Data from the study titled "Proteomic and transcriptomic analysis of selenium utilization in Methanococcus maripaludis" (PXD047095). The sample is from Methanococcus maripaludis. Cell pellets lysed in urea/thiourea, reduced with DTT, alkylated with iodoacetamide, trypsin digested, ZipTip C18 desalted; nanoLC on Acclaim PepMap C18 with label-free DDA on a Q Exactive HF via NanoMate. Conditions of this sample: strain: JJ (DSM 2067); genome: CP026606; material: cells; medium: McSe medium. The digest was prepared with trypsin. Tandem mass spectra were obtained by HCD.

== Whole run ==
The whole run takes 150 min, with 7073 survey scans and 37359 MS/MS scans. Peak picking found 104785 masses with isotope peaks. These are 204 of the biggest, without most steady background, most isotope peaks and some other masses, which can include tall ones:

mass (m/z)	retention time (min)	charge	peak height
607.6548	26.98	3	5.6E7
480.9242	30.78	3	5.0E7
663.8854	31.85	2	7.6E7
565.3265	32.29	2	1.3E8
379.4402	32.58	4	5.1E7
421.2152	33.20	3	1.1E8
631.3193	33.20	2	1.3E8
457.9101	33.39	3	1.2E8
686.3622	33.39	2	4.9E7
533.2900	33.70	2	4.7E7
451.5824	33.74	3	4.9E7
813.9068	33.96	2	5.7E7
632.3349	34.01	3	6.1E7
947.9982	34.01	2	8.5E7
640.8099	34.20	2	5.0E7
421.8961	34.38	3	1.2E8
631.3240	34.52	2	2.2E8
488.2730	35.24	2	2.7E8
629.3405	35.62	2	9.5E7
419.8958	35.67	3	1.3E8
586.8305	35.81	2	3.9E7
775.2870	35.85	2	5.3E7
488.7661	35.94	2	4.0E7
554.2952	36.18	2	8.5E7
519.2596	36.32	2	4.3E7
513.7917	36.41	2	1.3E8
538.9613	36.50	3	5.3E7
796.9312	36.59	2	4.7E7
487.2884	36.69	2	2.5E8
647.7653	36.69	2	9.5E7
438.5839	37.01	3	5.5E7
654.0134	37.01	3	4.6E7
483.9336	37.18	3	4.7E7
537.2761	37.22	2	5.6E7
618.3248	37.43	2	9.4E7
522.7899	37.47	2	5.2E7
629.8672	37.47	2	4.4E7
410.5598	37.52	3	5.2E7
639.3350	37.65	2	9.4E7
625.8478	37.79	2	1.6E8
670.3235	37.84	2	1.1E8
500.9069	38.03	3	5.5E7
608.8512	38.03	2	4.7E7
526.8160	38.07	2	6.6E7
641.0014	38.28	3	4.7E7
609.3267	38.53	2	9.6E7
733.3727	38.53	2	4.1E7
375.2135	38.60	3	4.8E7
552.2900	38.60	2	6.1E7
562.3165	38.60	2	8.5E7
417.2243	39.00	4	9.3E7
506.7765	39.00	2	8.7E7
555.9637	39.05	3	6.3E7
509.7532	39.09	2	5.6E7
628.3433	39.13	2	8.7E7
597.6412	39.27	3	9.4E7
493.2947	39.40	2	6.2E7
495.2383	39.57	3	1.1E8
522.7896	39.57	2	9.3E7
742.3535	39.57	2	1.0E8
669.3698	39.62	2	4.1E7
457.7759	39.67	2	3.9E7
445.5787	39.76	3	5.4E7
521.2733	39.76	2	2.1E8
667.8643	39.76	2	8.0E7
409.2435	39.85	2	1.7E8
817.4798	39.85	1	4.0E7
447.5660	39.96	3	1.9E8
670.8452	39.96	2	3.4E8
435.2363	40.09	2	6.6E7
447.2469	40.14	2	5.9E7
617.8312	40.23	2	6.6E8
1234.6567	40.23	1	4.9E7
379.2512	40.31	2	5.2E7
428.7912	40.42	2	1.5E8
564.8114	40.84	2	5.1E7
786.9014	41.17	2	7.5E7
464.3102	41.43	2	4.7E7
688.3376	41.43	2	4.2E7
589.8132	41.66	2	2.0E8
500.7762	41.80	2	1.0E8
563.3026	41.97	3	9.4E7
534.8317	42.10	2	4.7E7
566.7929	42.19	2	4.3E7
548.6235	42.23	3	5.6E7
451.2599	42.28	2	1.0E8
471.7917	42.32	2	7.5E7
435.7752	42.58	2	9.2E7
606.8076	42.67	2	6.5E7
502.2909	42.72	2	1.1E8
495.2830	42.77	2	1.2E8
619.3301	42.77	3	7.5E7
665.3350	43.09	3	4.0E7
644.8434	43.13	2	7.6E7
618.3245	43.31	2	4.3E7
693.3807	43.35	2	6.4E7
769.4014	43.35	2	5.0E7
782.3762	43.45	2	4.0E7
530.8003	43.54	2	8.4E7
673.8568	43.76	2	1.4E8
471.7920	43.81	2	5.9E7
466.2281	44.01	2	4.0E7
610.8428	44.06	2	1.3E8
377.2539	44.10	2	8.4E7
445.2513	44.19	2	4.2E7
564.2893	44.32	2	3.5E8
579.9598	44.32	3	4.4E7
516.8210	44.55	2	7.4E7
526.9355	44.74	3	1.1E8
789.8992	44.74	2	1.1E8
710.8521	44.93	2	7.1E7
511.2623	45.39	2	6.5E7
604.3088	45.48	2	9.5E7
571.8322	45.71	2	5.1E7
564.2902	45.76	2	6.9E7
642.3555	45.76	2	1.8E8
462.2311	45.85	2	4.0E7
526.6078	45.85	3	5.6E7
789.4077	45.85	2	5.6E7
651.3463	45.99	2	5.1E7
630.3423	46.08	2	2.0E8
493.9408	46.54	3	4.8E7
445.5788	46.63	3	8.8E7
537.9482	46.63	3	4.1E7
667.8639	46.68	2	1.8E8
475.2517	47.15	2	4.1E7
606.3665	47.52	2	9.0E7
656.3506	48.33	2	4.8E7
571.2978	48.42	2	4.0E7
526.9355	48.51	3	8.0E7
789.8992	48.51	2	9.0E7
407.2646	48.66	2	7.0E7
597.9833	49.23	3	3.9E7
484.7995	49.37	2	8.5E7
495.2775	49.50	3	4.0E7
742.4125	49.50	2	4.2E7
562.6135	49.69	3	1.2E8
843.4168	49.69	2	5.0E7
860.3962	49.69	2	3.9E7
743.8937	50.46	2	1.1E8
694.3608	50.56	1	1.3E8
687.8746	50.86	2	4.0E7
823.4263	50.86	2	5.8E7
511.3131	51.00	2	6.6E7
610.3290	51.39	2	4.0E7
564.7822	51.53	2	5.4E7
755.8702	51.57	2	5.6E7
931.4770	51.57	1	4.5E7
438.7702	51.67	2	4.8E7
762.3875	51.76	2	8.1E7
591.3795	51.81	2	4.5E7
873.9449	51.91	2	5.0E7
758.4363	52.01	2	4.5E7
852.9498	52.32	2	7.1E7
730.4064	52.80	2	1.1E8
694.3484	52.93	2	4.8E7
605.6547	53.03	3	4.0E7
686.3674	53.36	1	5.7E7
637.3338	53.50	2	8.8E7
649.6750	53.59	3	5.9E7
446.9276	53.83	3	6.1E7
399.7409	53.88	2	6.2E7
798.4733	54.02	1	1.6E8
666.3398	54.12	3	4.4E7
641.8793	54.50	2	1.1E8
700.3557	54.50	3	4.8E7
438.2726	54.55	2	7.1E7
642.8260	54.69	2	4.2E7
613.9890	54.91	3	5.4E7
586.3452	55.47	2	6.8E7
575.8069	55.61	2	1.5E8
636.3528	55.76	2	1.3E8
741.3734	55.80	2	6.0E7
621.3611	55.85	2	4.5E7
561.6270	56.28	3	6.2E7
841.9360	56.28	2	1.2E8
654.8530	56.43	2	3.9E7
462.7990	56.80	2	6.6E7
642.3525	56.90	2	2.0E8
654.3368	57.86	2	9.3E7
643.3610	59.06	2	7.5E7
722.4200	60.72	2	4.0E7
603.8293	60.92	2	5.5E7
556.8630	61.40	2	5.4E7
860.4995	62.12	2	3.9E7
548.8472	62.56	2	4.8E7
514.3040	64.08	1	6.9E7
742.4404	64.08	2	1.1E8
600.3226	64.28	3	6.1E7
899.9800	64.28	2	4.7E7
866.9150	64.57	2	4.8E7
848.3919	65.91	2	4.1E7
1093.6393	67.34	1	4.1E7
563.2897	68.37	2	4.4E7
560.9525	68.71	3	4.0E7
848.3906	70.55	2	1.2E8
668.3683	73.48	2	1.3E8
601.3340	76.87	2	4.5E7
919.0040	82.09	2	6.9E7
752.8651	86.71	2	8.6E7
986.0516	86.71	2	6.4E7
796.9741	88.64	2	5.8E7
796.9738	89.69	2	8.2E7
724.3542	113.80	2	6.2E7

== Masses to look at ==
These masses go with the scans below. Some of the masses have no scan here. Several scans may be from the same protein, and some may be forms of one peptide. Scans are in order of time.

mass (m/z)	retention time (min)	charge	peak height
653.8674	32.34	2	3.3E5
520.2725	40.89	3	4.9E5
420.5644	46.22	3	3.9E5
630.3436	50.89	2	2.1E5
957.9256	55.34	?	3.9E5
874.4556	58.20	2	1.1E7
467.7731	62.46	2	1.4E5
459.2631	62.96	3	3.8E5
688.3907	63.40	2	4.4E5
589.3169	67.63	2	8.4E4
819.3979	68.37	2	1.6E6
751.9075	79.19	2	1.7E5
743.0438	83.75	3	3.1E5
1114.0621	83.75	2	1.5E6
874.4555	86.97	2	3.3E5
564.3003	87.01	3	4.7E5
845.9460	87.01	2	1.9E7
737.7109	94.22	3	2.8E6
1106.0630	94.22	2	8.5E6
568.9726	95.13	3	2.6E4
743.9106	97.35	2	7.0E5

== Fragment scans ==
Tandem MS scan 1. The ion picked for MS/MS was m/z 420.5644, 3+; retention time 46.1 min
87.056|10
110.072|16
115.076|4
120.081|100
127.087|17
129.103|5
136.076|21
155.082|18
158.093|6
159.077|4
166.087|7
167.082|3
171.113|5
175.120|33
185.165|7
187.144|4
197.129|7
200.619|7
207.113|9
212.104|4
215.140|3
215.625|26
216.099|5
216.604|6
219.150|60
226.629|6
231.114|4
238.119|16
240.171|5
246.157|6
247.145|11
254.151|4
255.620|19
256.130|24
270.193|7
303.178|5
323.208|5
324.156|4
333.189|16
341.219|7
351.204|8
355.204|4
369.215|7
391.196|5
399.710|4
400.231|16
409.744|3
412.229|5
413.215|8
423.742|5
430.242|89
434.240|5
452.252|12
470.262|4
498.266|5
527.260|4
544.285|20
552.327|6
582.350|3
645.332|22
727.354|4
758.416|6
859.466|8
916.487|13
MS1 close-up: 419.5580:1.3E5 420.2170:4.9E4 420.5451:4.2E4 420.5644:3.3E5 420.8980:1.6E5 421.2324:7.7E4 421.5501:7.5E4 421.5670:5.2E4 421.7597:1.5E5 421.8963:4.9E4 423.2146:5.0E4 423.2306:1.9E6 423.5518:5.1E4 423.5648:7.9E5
Interpreted peaks: 175.120 y1+ +R, 246.157 y2+ +A, 333.189 y3+ +S, 430.242 y4+ +P, 215.625 y4++, 544.285 y5+ +N, 645.332 y6+ +T, 758.416 y7+ +L, 859.466 y8+ +T, 916.487 y9+ +G, 247.145 b2+ +FV, 158.093 y1-NH3+, 412.229 y4-H2O+, 413.215 y4-NH3+, 207.113 y4-NH3++, 527.260 y5-NH3+, 498.266 y10-H2O++, 219.150 a2+, 127.087 int PG-CO, 155.082 int PG, 159.077 int GT, 187.144 int TL-CO, 197.129 int VP, 212.104 int NP, 215.140 int TL, 216.099 int TN, 238.119 int PGT-H2O, 254.151 int VPG, 256.130 int PGT, 369.215 int PGTL, 470.262 int PGTLT, 87.056 N immonium, 120.081 F immonium
Best match: FVPGTLTNPSAR (confidence 0.99)
Source protein: Small ribosomal subunit protein uS2 (rps2, Q6LZG2)

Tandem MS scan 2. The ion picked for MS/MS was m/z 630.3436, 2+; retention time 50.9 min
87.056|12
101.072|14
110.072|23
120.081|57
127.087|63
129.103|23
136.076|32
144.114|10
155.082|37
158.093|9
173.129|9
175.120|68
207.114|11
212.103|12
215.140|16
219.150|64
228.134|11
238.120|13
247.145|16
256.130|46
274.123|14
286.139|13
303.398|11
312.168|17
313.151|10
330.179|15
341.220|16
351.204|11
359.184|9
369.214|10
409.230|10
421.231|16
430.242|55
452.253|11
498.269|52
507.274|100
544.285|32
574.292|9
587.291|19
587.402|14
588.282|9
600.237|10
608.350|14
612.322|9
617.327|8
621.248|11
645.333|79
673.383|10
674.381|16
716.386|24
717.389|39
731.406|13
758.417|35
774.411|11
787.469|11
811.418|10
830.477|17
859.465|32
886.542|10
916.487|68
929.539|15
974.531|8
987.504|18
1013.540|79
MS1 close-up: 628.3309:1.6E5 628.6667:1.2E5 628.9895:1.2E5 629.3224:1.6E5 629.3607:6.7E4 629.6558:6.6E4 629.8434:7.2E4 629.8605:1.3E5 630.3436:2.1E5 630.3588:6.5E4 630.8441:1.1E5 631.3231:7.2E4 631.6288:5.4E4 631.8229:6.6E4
Same neutral mass as scan 1, in a different charge state, but 5 min later. Recurring here: scan 1's b2+, y1+, y4+, y5+, y6+, y7+, y8+ and y9+.
Interpreted peaks: 175.120 y1+ +R, 430.242 y4+ +PSA, 544.285 y5+ +N, 645.333 y6+ +T, 758.417 y7+ +L, 859.465 y8+ +T, 916.487 y9+ +G, 1013.540 y10+ +P, 507.274 y10++, 247.145 b2+ +FV, 158.093 y1-NH3+, 421.231 y8-H2O++, 498.269 y10-H2O++, 219.150 a2+, 127.087 int PG-CO, 155.082 int PG, 212.103 int NP, 215.140 int TL, 238.120 int PGT-H2O, 256.130 int PGT, 313.151 int TNP, 369.214 int PGTL, 87.056 N immonium, 120.081 F immonium
Best match: FVPGTLTNPSAR (confidence 0.99)
Source protein: Small ribosomal subunit protein uS2 (rps2, Q6LZG2)

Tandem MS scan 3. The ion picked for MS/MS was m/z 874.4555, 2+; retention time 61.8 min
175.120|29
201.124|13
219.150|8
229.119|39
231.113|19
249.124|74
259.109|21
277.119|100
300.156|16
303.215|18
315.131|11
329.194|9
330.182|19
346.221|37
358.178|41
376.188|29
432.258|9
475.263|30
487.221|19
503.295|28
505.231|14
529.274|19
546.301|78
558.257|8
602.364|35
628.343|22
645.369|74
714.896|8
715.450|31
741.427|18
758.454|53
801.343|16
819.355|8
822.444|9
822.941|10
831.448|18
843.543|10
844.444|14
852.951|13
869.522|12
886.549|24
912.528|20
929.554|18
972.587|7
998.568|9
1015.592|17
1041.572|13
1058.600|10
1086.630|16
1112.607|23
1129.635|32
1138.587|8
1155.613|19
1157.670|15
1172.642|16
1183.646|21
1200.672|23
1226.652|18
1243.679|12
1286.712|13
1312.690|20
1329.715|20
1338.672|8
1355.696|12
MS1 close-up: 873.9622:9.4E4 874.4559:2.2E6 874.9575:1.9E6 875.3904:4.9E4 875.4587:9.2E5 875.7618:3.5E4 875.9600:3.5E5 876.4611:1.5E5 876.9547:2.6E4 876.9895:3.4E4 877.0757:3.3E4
Interpreted peaks: none made
Best match: unidentified

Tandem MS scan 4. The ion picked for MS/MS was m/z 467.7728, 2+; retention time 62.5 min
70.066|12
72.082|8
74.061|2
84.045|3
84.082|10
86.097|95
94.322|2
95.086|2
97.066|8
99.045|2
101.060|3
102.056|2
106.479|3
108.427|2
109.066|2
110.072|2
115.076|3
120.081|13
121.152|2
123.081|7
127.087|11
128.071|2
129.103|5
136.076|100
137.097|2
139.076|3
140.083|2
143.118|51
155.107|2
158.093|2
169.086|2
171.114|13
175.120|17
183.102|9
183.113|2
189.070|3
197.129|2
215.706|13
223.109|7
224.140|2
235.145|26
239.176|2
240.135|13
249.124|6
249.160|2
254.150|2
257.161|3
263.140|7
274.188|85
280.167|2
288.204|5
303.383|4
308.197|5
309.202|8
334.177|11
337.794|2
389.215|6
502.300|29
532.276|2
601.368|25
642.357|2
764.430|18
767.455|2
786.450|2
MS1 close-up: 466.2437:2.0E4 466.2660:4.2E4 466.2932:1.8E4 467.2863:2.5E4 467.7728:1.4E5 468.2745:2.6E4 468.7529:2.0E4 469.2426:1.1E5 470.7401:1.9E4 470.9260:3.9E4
Interpreted peaks: 175.120 y1+ +R, 274.188 y2+ +V, 389.215 y3+ +D, 502.300 y4+ +L, 601.368 y5+ +V, 764.430 y6+ +Y, 171.114 b2+ +GL, 334.177 b3+ +Y, 158.093 y1-NH3+, 257.161 y2-NH3+, 143.118 a2+, 235.145 int YV-CO, 263.140 int YV, 72.082 V immonium, 86.097 L/I immonium, 136.076 Y immonium
Best match: GLYVLDVR (confidence 0.99)
Source protein: Small ribosomal subunit protein uS2 (rps2, Q6LZG2)

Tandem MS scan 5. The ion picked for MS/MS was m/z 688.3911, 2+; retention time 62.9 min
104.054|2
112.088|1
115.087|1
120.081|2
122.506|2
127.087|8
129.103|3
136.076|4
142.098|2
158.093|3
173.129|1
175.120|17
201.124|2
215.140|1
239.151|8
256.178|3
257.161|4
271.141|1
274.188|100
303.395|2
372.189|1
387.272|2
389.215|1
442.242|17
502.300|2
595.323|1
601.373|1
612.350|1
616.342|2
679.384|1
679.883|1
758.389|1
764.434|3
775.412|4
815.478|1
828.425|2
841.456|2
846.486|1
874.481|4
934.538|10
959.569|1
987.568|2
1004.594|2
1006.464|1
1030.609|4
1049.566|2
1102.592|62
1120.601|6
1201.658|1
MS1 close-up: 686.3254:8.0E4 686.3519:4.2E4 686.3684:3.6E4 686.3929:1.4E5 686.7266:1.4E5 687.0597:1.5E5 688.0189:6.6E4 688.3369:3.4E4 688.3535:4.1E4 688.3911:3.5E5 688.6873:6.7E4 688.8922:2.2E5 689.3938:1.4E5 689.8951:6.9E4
Compared with scan 4, this peptide measures about 441.24 Da heavier. The peaks in common include scan 4's y1+, y2+, y3+, y4+, y5+ and y6+. Shifted by that mass: that scan's b2+ to 612.350 (b6+ here), b3+ to 775.412 (b7+ here).
Interpreted peaks: 175.120 y1+ +R, 274.188 y2+ +V, 389.215 y3+ +D, 502.300 y4+ +L, 601.373 y5+ +V, 764.434 y6+ +Y, 934.538 y8+ +GL, 1049.566 y9+ +D, 1120.601 y10+ +A, 256.178 b2+ +VR, 442.242 b4+ +AD, 612.350 b6+ +GL, 775.412 b7+ +Y, 874.481 b8+ +V, 987.568 b9+ +L, 1102.592 b10+ +D, 1201.658 b11+ +V, 158.093 y1-NH3+, 257.161 y2-NH3+, 372.189 y3-NH3+, 239.151 b2-NH3+, 595.323 b6-NH3+, 758.389 b7-NH3+, 846.486 a8+, 959.569 a9+, 679.384 precursor-H2O++, 679.883 precursor-NH3++, 112.088 R-NH3 immonium, 136.076 Y immonium
Best match: VRADGLYVLDVR (confidence 0.99)
Source protein: Small ribosomal subunit protein uS2 (rps2, Q6LZG2)

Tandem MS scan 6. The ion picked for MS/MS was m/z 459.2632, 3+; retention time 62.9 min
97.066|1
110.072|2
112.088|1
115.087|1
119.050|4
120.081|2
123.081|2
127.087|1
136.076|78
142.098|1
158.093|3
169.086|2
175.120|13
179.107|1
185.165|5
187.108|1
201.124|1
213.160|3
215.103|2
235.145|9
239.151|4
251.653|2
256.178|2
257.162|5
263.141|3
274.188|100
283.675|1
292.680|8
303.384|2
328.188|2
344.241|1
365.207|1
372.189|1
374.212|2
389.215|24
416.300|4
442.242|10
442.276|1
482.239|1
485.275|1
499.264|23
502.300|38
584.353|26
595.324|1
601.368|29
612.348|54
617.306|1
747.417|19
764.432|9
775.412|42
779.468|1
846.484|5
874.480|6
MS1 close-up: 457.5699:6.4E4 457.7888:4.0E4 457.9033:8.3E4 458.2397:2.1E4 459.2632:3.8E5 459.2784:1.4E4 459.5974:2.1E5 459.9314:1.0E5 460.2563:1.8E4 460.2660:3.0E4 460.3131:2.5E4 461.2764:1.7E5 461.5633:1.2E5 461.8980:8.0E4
Same neutral mass as scan 5, in a different charge state and at about the same time. The peaks in common include scan 5's b7+, b8+, y1+, y2+, y3+, y4+, y5+ and y6+.
Interpreted peaks: 175.120 y1+ +R, 274.188 y2+ +V, 389.215 y3+ +D, 502.300 y4+ +L, 251.653 y4++, 601.368 y5+ +V, 764.432 y6+ +Y, 256.178 b2+ +VR, 442.242 b4+ +AD, 499.264 b5+ +G, 612.348 b6+ +L, 775.412 b7+ +Y, 874.480 b8+ +V, 158.093 y1-NH3+, 257.162 y2-NH3+, 372.189 y3-NH3+, 485.275 y4-NH3+, 239.151 b2-NH3+, 482.239 b5-NH3+, 595.324 b6-NH3+, 584.353 a6+, 747.417 a7+, 846.484 a8+, 185.165 int VL-CO, 187.108 int DV-CO, 213.160 int VL, 215.103 int DV, 235.145 int YV-CO, 263.141 int YV, 328.188 int VLD, 112.088 R-NH3 immonium, 136.076 Y immonium
Best match: VRADGLYVLDVR (confidence 0.99)
Source protein: Small ribosomal subunit protein uS2 (rps2, Q6LZG2)

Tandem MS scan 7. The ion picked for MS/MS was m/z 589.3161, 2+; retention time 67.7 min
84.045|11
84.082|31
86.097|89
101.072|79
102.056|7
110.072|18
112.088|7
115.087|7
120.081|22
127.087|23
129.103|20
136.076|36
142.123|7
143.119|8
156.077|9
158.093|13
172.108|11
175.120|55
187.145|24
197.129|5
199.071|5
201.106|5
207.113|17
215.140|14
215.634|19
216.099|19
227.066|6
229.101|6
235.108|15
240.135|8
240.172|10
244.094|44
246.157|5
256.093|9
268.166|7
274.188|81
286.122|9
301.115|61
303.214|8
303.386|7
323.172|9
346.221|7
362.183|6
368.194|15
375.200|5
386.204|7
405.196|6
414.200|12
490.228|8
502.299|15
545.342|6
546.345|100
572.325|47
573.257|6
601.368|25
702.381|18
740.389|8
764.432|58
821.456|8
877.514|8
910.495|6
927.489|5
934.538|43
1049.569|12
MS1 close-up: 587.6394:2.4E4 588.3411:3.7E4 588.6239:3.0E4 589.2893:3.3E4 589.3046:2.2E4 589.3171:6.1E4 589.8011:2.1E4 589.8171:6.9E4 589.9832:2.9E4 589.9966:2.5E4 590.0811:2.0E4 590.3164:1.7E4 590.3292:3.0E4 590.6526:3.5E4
Relative to scan 5, this peptide measures about 198.15 Da lighter. Shared peaks include that scan's y1+, y2+, y4+, y5+, y6+, y8+ and y9+. Shifted by that mass: that scan's b4+ to 244.094 (b2+ here), b6+ to 414.200 (b4+ here).
Interpreted peaks: 175.120 y1+ +R, 274.188 y2+ +V, 502.299 y4+ +LD, 601.368 y5+ +V, 764.432 y6+ +Y, 877.514 y7+ +L, 934.538 y8+ +G, 1049.569 y9+ +D, 244.094 b2+ +[+57.0215]-AD, 301.115 b3+ +G, 414.200 b4+ +L, 158.093 y1-NH3+, 101.072 a1+, 216.099 a2+, 386.204 a4+, 86.097 L/I immonium, 112.088 R-NH3 immonium, 136.076 Y immonium
Best match: [+57.0215]-ADGLYVLDVR (confidence 0.85)
Source protein: Small ribosomal subunit protein uS2 (rps2, Q6LZG2)

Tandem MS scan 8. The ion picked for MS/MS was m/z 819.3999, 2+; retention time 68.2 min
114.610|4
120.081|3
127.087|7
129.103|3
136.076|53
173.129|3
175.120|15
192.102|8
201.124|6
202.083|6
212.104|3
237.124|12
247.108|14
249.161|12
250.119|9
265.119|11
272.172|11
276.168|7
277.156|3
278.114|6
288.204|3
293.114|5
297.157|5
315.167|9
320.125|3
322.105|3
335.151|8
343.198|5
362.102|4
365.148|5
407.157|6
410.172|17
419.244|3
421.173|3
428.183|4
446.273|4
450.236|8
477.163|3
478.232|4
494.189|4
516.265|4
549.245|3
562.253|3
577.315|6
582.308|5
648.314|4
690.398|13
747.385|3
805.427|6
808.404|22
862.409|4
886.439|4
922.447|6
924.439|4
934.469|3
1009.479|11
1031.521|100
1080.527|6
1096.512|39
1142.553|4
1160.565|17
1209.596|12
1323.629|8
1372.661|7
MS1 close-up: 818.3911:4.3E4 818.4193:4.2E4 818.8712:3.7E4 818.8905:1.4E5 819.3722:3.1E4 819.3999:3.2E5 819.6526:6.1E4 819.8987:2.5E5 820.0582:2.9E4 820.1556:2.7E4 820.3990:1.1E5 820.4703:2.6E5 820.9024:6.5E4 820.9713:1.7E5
Interpreted peaks: 175.120 y1+ +R, 276.168 y2+ +T, 446.273 y4+ +AV, 577.315 y5+ +M, 690.398 y6+ +I, 805.427 y7+ +D, 934.469 y8+ +E, 1031.521 y9+ +P, 516.265 y9++, 1160.565 y10+ +E, 1323.629 y11+ +Y, 201.124 b2+ +LS, 315.167 b3+ +N, 478.232 b4+ +Y, 1142.553 y10-H2O+, 297.157 b3-H2O+, 173.129 a2+, 450.236 a4+, 202.083 int SN, 250.119 int NY-CO, 265.119 int YE-CO, 278.114 int NY, 293.114 int YE, 365.148 int SNY, 407.157 int NYE, 494.189 int SNYE, 136.076 Y immonium
Best match: LSNYEPEDIMAVTR (confidence 0.99)
Source protein: Small ribosomal subunit protein uS2 (rps2, Q6LZG2)

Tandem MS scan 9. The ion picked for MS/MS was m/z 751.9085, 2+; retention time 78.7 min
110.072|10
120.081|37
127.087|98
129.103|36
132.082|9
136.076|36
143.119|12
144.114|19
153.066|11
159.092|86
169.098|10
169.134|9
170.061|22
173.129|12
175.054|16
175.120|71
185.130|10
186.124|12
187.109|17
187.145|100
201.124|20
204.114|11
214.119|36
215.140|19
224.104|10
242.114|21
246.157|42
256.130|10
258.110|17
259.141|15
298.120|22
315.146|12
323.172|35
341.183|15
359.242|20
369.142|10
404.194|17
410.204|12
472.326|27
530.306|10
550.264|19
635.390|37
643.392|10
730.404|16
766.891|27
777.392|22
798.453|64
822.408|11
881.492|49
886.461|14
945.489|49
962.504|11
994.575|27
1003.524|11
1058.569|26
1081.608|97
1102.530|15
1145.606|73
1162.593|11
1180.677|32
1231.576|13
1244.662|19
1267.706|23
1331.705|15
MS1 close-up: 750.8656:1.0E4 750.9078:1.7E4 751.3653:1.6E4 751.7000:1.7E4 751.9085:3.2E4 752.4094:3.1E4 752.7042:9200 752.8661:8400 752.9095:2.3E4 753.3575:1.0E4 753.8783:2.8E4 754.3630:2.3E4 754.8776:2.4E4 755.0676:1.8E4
Interpreted peaks: 175.120 y1+ +R, 246.157 y2+ +A, 359.242 y3+ +I, 472.326 y4+ +L, 635.390 y5+ +Y, 798.453 y6+ +Y, 945.489 y7+ +M[+15.9949], 1058.569 y8+ +L, 1145.606 y9+ +S, 1331.705 y11+ +SV, 259.141 b2+ +K[+43.0058]S, 881.492 y7-CH4SO+, 994.575 y8-CH4SO+, 1081.608 y9-CH4SO+, 1180.677 y10-CH4SO+, 1267.706 y11-CH4SO+, 242.114 b2-NH3+, 341.183 b3-NH3+, 144.114 a1+, 136.076 Y immonium
Best match: K[+43.0058]SVSLM[+15.9949]YYLIAR (confidence 0.65) or [+43.0058]-KSVSLM[+15.9949]YYLIAR (confidence 0.25)
The peaks do not settle the modification site.
Source protein: Small ribosomal subunit protein uS2 (rps2, Q6LZG2)

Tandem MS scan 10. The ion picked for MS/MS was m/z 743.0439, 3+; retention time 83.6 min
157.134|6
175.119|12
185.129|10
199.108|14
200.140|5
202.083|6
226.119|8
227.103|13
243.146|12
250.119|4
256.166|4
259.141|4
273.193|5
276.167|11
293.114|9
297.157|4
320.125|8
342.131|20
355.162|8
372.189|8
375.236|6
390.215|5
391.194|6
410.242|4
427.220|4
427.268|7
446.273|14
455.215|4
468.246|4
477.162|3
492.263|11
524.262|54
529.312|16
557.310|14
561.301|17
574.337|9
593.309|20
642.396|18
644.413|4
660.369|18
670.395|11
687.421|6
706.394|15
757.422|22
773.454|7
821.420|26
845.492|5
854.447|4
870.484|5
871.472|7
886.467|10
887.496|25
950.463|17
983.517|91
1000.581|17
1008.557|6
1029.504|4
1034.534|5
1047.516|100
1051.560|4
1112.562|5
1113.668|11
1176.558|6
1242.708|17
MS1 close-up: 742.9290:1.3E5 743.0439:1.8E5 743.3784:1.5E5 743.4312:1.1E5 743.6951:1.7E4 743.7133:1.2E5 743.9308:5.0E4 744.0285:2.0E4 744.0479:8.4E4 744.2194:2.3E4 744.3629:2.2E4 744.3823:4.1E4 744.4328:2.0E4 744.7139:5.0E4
Compared with scan 8, this peptide measures about 589.32 Da heavier. Recurring here: scan 8's y1+, y2+ and y4+.
Interpreted peaks: 175.119 y1+ +R, 276.167 y2+ +T, 375.236 y3+ +V, 446.273 y4+ +A, 593.309 y5+ +M[+15.9949], 297.157 y5++, 706.394 y6+ +I, 821.420 y7+ +D, 950.463 y8+ +E, 1047.516 y9+ +P, 524.262 y9++, 1176.558 y10+ +E, 185.129 b2+ +LA, 256.166 b3+ +A, 427.268 b4+ +K[+43.0058], 574.337 b5+ +F, 687.421 b6+ +L, 1051.560 b9+ +SNY, 259.141 y2-NH3+, 529.312 y5-CH4SO+, 642.396 y6-CH4SO+, 886.467 y8-CH4SO+, 983.517 y9-CH4SO+, 1029.504 y9-H2O+, 492.263 y9-CH4SO++, 1112.562 y10-CH4SO+, 410.242 b4-NH3+, 557.310 b5-NH3+, 670.395 b6-NH3+, 757.422 b7-NH3+, 870.484 b8-H2O+, 871.472 b8-NH3+, 1034.534 b9-NH3+, 157.134 a2+, 199.108 int EP-CO, 202.083 int SN, 227.103 int EP, 243.146 int AK[+43.0058], 293.114 int YE, 342.131 int PED, 390.215 int AK[+43.0058]F, 455.215 int PEDI
Best match: LAAK[+43.0058]FLSNYEPEDIM[+15.9949]AVTR (confidence 0.90)
Source protein: Small ribosomal subunit protein uS2 (rps2, Q6LZG2)

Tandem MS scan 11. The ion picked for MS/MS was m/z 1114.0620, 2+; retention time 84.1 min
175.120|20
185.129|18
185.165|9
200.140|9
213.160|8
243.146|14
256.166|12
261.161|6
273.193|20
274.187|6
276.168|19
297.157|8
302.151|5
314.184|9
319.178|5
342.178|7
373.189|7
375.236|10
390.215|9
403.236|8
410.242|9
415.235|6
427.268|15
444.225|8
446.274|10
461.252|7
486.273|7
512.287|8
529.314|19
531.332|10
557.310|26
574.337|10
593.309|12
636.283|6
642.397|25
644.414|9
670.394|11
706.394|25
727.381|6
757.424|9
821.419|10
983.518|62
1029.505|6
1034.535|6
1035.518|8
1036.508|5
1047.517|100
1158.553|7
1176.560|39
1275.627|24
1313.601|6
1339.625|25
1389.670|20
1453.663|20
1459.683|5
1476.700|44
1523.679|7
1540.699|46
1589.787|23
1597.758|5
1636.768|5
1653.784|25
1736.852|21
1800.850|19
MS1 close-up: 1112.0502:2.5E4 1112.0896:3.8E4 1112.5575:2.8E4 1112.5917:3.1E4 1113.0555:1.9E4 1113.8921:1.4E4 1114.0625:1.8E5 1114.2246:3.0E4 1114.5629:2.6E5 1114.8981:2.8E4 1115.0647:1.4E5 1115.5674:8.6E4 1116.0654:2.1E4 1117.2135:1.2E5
The same neutral mass as scan 10, in a different charge state and at about the same time. Recurring here: that scan's y2+, y3+, y4+, y5+, y6+, y7+, y9+ and y10+.
Interpreted peaks: 175.120 y1+ +R, 276.168 y2+ +T, 375.236 y3+ +V, 446.274 y4+ +A, 593.309 y5+ +M[+15.9949], 706.394 y6+ +I, 821.419 y7+ +D, 1047.517 y9+ +PE, 1176.560 y10+ +E, 1339.625 y11+ +Y, 1453.663 y12+ +N, 1540.699 y13+ +S, 1653.784 y14+ +L, 1800.850 y15+ +F, 185.129 b2+ +LA, 256.166 b3+ +A, 427.268 b4+ +K[+43.0058], 574.337 b5+ +F, 529.314 y5-CH4SO+, 642.397 y6-CH4SO+, 983.518 y9-CH4SO+, 1029.505 y9-H2O+, 1158.553 y10-H2O+, 1275.627 y11-CH4SO+, 1476.700 y13-CH4SO+, 1523.679 y13-NH3+, 1589.787 y14-CH4SO+, 1636.768 y14-NH3+, 1736.852 y15-CH4SO+, 410.242 b4-NH3+, 557.310 b5-NH3+, 670.394 b6-NH3+, 757.424 b7-NH3+, 1034.535 b9-NH3+, 1389.670 b12-NH3+, 243.146 int AK[+43.0058], 261.161 int FL, 314.184 int AAK[+43.0058], 319.178 int K[+43.0058]F, 390.215 int AK[+43.0058]F, 461.252 int AAK[+43.0058]F
Best match: LAAK[+43.0058]FLSNYEPEDIM[+15.9949]AVTR (confidence 0.90)
Source protein: Small ribosomal subunit protein uS2 (rps2, Q6LZG2)

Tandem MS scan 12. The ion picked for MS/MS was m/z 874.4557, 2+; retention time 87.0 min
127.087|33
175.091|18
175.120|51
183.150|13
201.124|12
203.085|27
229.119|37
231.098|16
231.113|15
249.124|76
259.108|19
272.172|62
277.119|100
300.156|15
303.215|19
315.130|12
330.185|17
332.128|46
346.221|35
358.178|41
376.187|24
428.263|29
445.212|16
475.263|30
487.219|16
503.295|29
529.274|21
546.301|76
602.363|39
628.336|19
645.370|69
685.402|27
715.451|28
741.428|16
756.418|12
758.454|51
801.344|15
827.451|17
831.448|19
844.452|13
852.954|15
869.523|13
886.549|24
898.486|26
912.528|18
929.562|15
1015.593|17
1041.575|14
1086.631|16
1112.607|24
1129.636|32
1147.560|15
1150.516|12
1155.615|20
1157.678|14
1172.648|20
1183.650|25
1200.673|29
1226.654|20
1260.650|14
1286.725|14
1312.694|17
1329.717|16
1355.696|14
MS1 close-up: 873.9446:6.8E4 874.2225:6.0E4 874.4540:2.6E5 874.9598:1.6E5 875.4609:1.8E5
Interpreted peaks: none made
Best match: unassigned

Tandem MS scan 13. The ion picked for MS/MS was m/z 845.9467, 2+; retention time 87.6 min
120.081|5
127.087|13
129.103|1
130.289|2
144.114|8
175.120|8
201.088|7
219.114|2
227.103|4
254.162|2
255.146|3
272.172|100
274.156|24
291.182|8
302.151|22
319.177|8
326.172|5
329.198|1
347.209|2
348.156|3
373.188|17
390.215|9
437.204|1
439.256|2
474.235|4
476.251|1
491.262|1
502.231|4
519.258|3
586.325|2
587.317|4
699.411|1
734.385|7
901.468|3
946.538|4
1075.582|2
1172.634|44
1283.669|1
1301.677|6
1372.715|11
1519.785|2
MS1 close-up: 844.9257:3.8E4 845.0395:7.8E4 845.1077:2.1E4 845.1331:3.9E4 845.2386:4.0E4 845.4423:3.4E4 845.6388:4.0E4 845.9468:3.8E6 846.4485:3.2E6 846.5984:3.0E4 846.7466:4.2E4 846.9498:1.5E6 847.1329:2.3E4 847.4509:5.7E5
Interpreted peaks: 175.120 y1+ +R, 272.172 y2+ +P, 474.235 y4+ +SD, 587.317 y5+ +L, 734.385 y6+ +F, 946.538 y8+ +VL, 1075.582 y9+ +E, 1172.634 y10+ +P, 1301.677 y11+ +E, 1372.715 y12+ +A, 1519.785 y13+ +F, 319.177 b2+ +K[+43.0058]F, 390.215 b3+ +A, 519.258 b4+ +E, 254.162 y2-H2O+, 255.146 y2-NH3+, 1283.669 y11-H2O+, 302.151 b2-NH3+, 373.188 b3-NH3+, 502.231 b4-NH3+, 144.114 a1+, 291.182 a2+, 491.262 a4+, 201.088 int AE, 219.114 int FA, 227.103 int EP, 326.172 int PEV, 348.156 int FAE, 439.256 int PEVL, 586.325 int PEVLF, 699.411 int PEVLFL, 120.081 F immonium
Best match: K[+43.0058]FAEPEVLFLSDPR (confidence 0.90)
Source protein: Small ribosomal subunit protein uS2 (rps2, Q6LZG2)

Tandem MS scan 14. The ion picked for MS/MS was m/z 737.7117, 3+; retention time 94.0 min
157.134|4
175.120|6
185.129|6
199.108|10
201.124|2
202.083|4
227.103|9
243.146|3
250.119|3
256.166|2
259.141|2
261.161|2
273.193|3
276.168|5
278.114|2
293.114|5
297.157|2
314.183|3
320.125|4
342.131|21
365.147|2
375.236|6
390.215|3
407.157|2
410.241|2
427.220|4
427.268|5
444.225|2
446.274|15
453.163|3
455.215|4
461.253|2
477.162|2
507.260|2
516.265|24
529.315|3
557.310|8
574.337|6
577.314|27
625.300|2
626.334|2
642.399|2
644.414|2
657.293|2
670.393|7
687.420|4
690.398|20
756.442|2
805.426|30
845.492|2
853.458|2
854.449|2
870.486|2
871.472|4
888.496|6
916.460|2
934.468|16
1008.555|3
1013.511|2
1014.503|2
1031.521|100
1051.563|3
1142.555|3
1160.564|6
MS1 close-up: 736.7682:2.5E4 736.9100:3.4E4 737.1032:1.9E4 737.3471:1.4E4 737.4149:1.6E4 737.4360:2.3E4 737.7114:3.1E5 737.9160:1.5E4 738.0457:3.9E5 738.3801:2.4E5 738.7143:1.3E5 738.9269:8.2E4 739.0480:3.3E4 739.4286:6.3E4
Against scan 11, the neutral mass is about 16.00 Da lighter. Shared peaks include scan 11's b2+, b3+, b4+, b5+, y1+, y2+, y3+ and y4+. Shifted by that mass: scan 11's y5+ to 577.314, y6+ to 690.398, y7+ to 805.426, y9+ to 1031.521, y10+ to 1160.564.
Interpreted peaks: 175.120 y1+ +R, 276.168 y2+ +T, 375.236 y3+ +V, 446.274 y4+ +A, 577.314 y5+ +M, 690.398 y6+ +I, 805.426 y7+ +D, 934.468 y8+ +E, 1031.521 y9+ +P, 516.265 y9++, 1160.564 y10+ +E, 185.129 b2+ +LA, 256.166 b3+ +A, 427.268 b4+ +K[+43.0058], 574.337 b5+ +F, 687.420 b6+ +L, 888.496 b8+ +SN, 1051.563 b9+ +Y, 259.141 y2-NH3+, 916.460 y8-H2O+, 1013.511 y9-H2O+, 1014.503 y9-NH3+, 507.260 y9-H2O++, 1142.555 y10-H2O+, 410.241 b4-NH3+, 557.310 b5-NH3+, 670.393 b6-NH3+, 756.442 b7-H2O+, 870.486 b8-H2O+, 871.472 b8-NH3+, 157.134 a2+, 199.108 int EP-CO, 201.124 int LS, 202.083 int SN, 227.103 int EP, 243.146 int AK[+43.0058], 250.119 int NY-CO, 261.161 int FL, 278.114 int NY, 293.114 int YE, 314.183 int AAK[+43.0058], 342.131 int PED, 365.147 int SNY, 390.215 int AK[+43.0058]F, 407.157 int NYE, 455.215 int PEDI, 461.253 int AAK[+43.0058]F, 657.293 int PEDIMA
Best match: LAAK[+43.0058]FLSNYEPEDIMAVTR (confidence 0.90)
Source protein: Small ribosomal subunit protein uS2 (rps2, Q6LZG2)

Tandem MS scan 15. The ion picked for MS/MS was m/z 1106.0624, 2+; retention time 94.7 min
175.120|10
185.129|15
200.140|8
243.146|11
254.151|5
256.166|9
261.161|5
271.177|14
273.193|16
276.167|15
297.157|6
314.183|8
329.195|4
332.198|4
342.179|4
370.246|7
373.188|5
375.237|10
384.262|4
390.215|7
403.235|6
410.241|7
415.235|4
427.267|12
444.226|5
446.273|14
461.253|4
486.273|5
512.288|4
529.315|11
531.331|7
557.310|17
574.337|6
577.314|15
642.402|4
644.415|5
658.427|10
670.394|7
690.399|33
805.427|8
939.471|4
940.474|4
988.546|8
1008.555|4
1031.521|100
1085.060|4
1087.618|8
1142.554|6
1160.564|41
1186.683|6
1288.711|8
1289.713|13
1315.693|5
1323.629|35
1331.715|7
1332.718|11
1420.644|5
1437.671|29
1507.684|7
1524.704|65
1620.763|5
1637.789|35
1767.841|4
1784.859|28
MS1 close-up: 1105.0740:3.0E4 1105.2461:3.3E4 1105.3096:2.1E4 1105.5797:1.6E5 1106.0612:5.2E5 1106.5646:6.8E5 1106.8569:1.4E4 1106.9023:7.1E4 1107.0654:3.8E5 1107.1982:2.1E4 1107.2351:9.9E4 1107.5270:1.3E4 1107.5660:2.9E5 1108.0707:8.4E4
The same neutral mass as scan 14, in a different charge state. Recurring here: that scan's y2+, y3+, y4+, y5+, y6+, y7+, y9+ and y10+.
Interpreted peaks: 175.120 y1+ +R, 276.167 y2+ +T, 375.237 y3+ +V, 446.273 y4+ +A, 577.314 y5+ +M, 690.399 y6+ +I, 805.427 y7+ +D, 1031.521 y9+ +PE, 1160.564 y10+ +E, 1323.629 y11+ +Y, 1437.671 y12+ +N, 1524.704 y13+ +S, 1637.789 y14+ +L, 1784.859 y15+ +F, 185.129 b2+ +LA, 256.166 b3+ +A, 427.267 b4+ +K[+43.0058], 574.337 b5+ +F, 1142.554 y10-H2O+, 1420.644 y12-NH3+, 1507.684 y13-NH3+, 1620.763 y14-NH3+, 1767.841 y15-NH3+, 410.241 b4-NH3+, 557.310 b5-NH3+, 670.394 b6-NH3+, 243.146 int AK[+43.0058], 261.161 int FL, 314.183 int AAK[+43.0058], 390.215 int AK[+43.0058]F, 415.235 int IMAV, 461.253 int AAK[+43.0058]F
Best match: LAAK[+43.0058]FLSNYEPEDIMAVTR (confidence 0.90)
Source protein: Small ribosomal subunit protein uS2 (rps2, Q6LZG2)

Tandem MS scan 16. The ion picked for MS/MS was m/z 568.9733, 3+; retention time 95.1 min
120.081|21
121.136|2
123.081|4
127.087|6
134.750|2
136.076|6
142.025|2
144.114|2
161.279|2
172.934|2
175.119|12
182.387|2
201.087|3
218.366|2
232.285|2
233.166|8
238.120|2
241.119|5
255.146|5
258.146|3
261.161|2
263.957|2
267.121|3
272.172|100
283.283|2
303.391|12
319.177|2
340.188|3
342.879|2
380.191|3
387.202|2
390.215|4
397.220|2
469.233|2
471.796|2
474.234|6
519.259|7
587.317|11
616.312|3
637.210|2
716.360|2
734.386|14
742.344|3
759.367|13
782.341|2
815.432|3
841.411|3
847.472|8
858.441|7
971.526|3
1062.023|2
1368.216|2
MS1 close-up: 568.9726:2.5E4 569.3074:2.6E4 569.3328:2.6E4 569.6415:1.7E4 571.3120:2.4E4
Interpreted peaks: 175.119 y1+ +R, 272.172 y2+ +P, 387.202 y3+ +D, 474.234 y4+ +S, 587.317 y5+ +L, 734.386 y6+ +F, 847.472 y7+ +L, 759.367 b6+, 380.191 b6++, 858.441 b7+ +V, 971.526 b8+ +L, 255.146 y2-NH3+, 742.344 b6-NH3+, 841.411 b7-NH3+, 201.087 int AE, 233.166 int LF-CO, 261.161 int LF, 120.081 F immonium
Best match: [+57.0215]-KFAEPEVLFLSDPR (confidence 0.40) or KFAEPE[+57.0215]VLFLSDPR (confidence 0.10) or KFAE[+57.0215]PEVLFLSDPR (confidence 0.10) or K[+57.0215]FAEPEVLFLSDPR (confidence 0.10)
The peaks do not settle the modification site.
Source protein: Small ribosomal subunit protein uS2 (rps2, Q6LZG2), if the peptide is right

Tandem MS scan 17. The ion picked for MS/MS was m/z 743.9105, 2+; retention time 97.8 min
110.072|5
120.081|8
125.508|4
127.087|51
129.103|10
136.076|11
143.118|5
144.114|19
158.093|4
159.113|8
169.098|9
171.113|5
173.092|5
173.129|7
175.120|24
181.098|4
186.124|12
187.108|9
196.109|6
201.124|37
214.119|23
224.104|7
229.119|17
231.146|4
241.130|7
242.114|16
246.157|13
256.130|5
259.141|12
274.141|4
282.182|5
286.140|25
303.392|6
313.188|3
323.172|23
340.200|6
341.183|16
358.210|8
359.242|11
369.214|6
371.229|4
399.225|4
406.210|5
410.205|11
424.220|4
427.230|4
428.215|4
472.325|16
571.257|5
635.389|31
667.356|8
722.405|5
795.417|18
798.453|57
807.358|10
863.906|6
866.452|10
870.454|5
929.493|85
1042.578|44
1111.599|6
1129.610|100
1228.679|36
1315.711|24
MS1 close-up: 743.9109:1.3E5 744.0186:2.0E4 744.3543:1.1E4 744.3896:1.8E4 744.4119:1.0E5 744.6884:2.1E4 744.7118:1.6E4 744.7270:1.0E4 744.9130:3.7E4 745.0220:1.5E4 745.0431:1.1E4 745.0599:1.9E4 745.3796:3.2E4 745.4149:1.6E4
Interpreted peaks: 175.120 y1+ +R, 246.157 y2+ +A, 359.242 y3+ +I, 472.325 y4+ +L, 635.389 y5+ +Y, 798.453 y6+ +Y, 929.493 y7+ +M, 1042.578 y8+ +L, 1129.610 y9+ +S, 1228.679 y10+ +V, 1315.711 y11+ +S, 259.141 b2+ +K[+43.0058]S, 358.210 b3+ +V, 158.093 y1-NH3+, 1111.599 y9-H2O+, 241.130 b2-H2O+, 242.114 b2-NH3+, 340.200 b3-H2O+, 341.183 b3-NH3+, 427.230 b4-H2O+, 428.215 b4-NH3+, 144.114 a1+, 231.146 a2+, 159.113 int SV-CO, 169.098 int SV-H2O, 173.129 int SL-CO, 187.108 int SV, 201.124 int SL, 256.130 int SVS-H2O, 274.141 int SVS, 571.257 int LMYY, 136.076 Y immonium
Best match: K[+43.0058]SVSLMYYLIAR (confidence 0.85)
Source protein: Small ribosomal subunit protein uS2 (rps2, Q6LZG2)

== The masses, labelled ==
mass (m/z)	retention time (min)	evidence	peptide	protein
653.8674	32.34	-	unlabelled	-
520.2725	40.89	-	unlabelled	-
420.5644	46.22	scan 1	FVPGTLTNPSAR	rps2
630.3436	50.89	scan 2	FVPGTLTNPSAR	rps2
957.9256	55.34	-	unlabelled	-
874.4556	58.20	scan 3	unlabelled	-
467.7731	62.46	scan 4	GLYVLDVR	rps2
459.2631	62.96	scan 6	VRADGLYVLDVR	rps2
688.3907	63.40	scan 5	VRADGLYVLDVR	rps2
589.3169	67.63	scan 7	[+57.0215]-ADGLYVLDVR	rps2
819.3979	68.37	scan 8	LSNYEPEDIMAVTR	rps2
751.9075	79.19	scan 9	K[+43.0058]SVSLM[+15.9949]YYLIAR (site uncertain)	rps2
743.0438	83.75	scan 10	LAAK[+43.0058]FLSNYEPEDIM[+15.9949]AVTR	rps2
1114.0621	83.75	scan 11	LAAK[+43.0058]FLSNYEPEDIM[+15.9949]AVTR	rps2
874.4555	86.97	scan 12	unlabelled	-
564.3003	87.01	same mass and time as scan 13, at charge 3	K[+43.0058]FAEPEVLFLSDPR	rps2
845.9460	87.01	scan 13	K[+43.0058]FAEPEVLFLSDPR	rps2
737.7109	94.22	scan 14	LAAK[+43.0058]FLSNYEPEDIMAVTR	rps2
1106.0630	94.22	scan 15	LAAK[+43.0058]FLSNYEPEDIMAVTR	rps2
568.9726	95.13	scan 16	[+57.0215]-KFAEPEVLFLSDPR (only a guess)	rps2, if the peptide is right
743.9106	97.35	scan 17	K[+43.0058]SVSLMYYLIAR	rps2

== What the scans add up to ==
- Scans 1, 2, 4, 5, 6, 7, 8, 9, 10, 11, 13, 14, 15 and 17: 8 peptides of Small ribosomal subunit protein uS2 (rps2, Q6LZG2). These scans cover residues 36-47, 55-73, 97-122 and 163-174 of its 220 residues. Scan 16 may belong here too.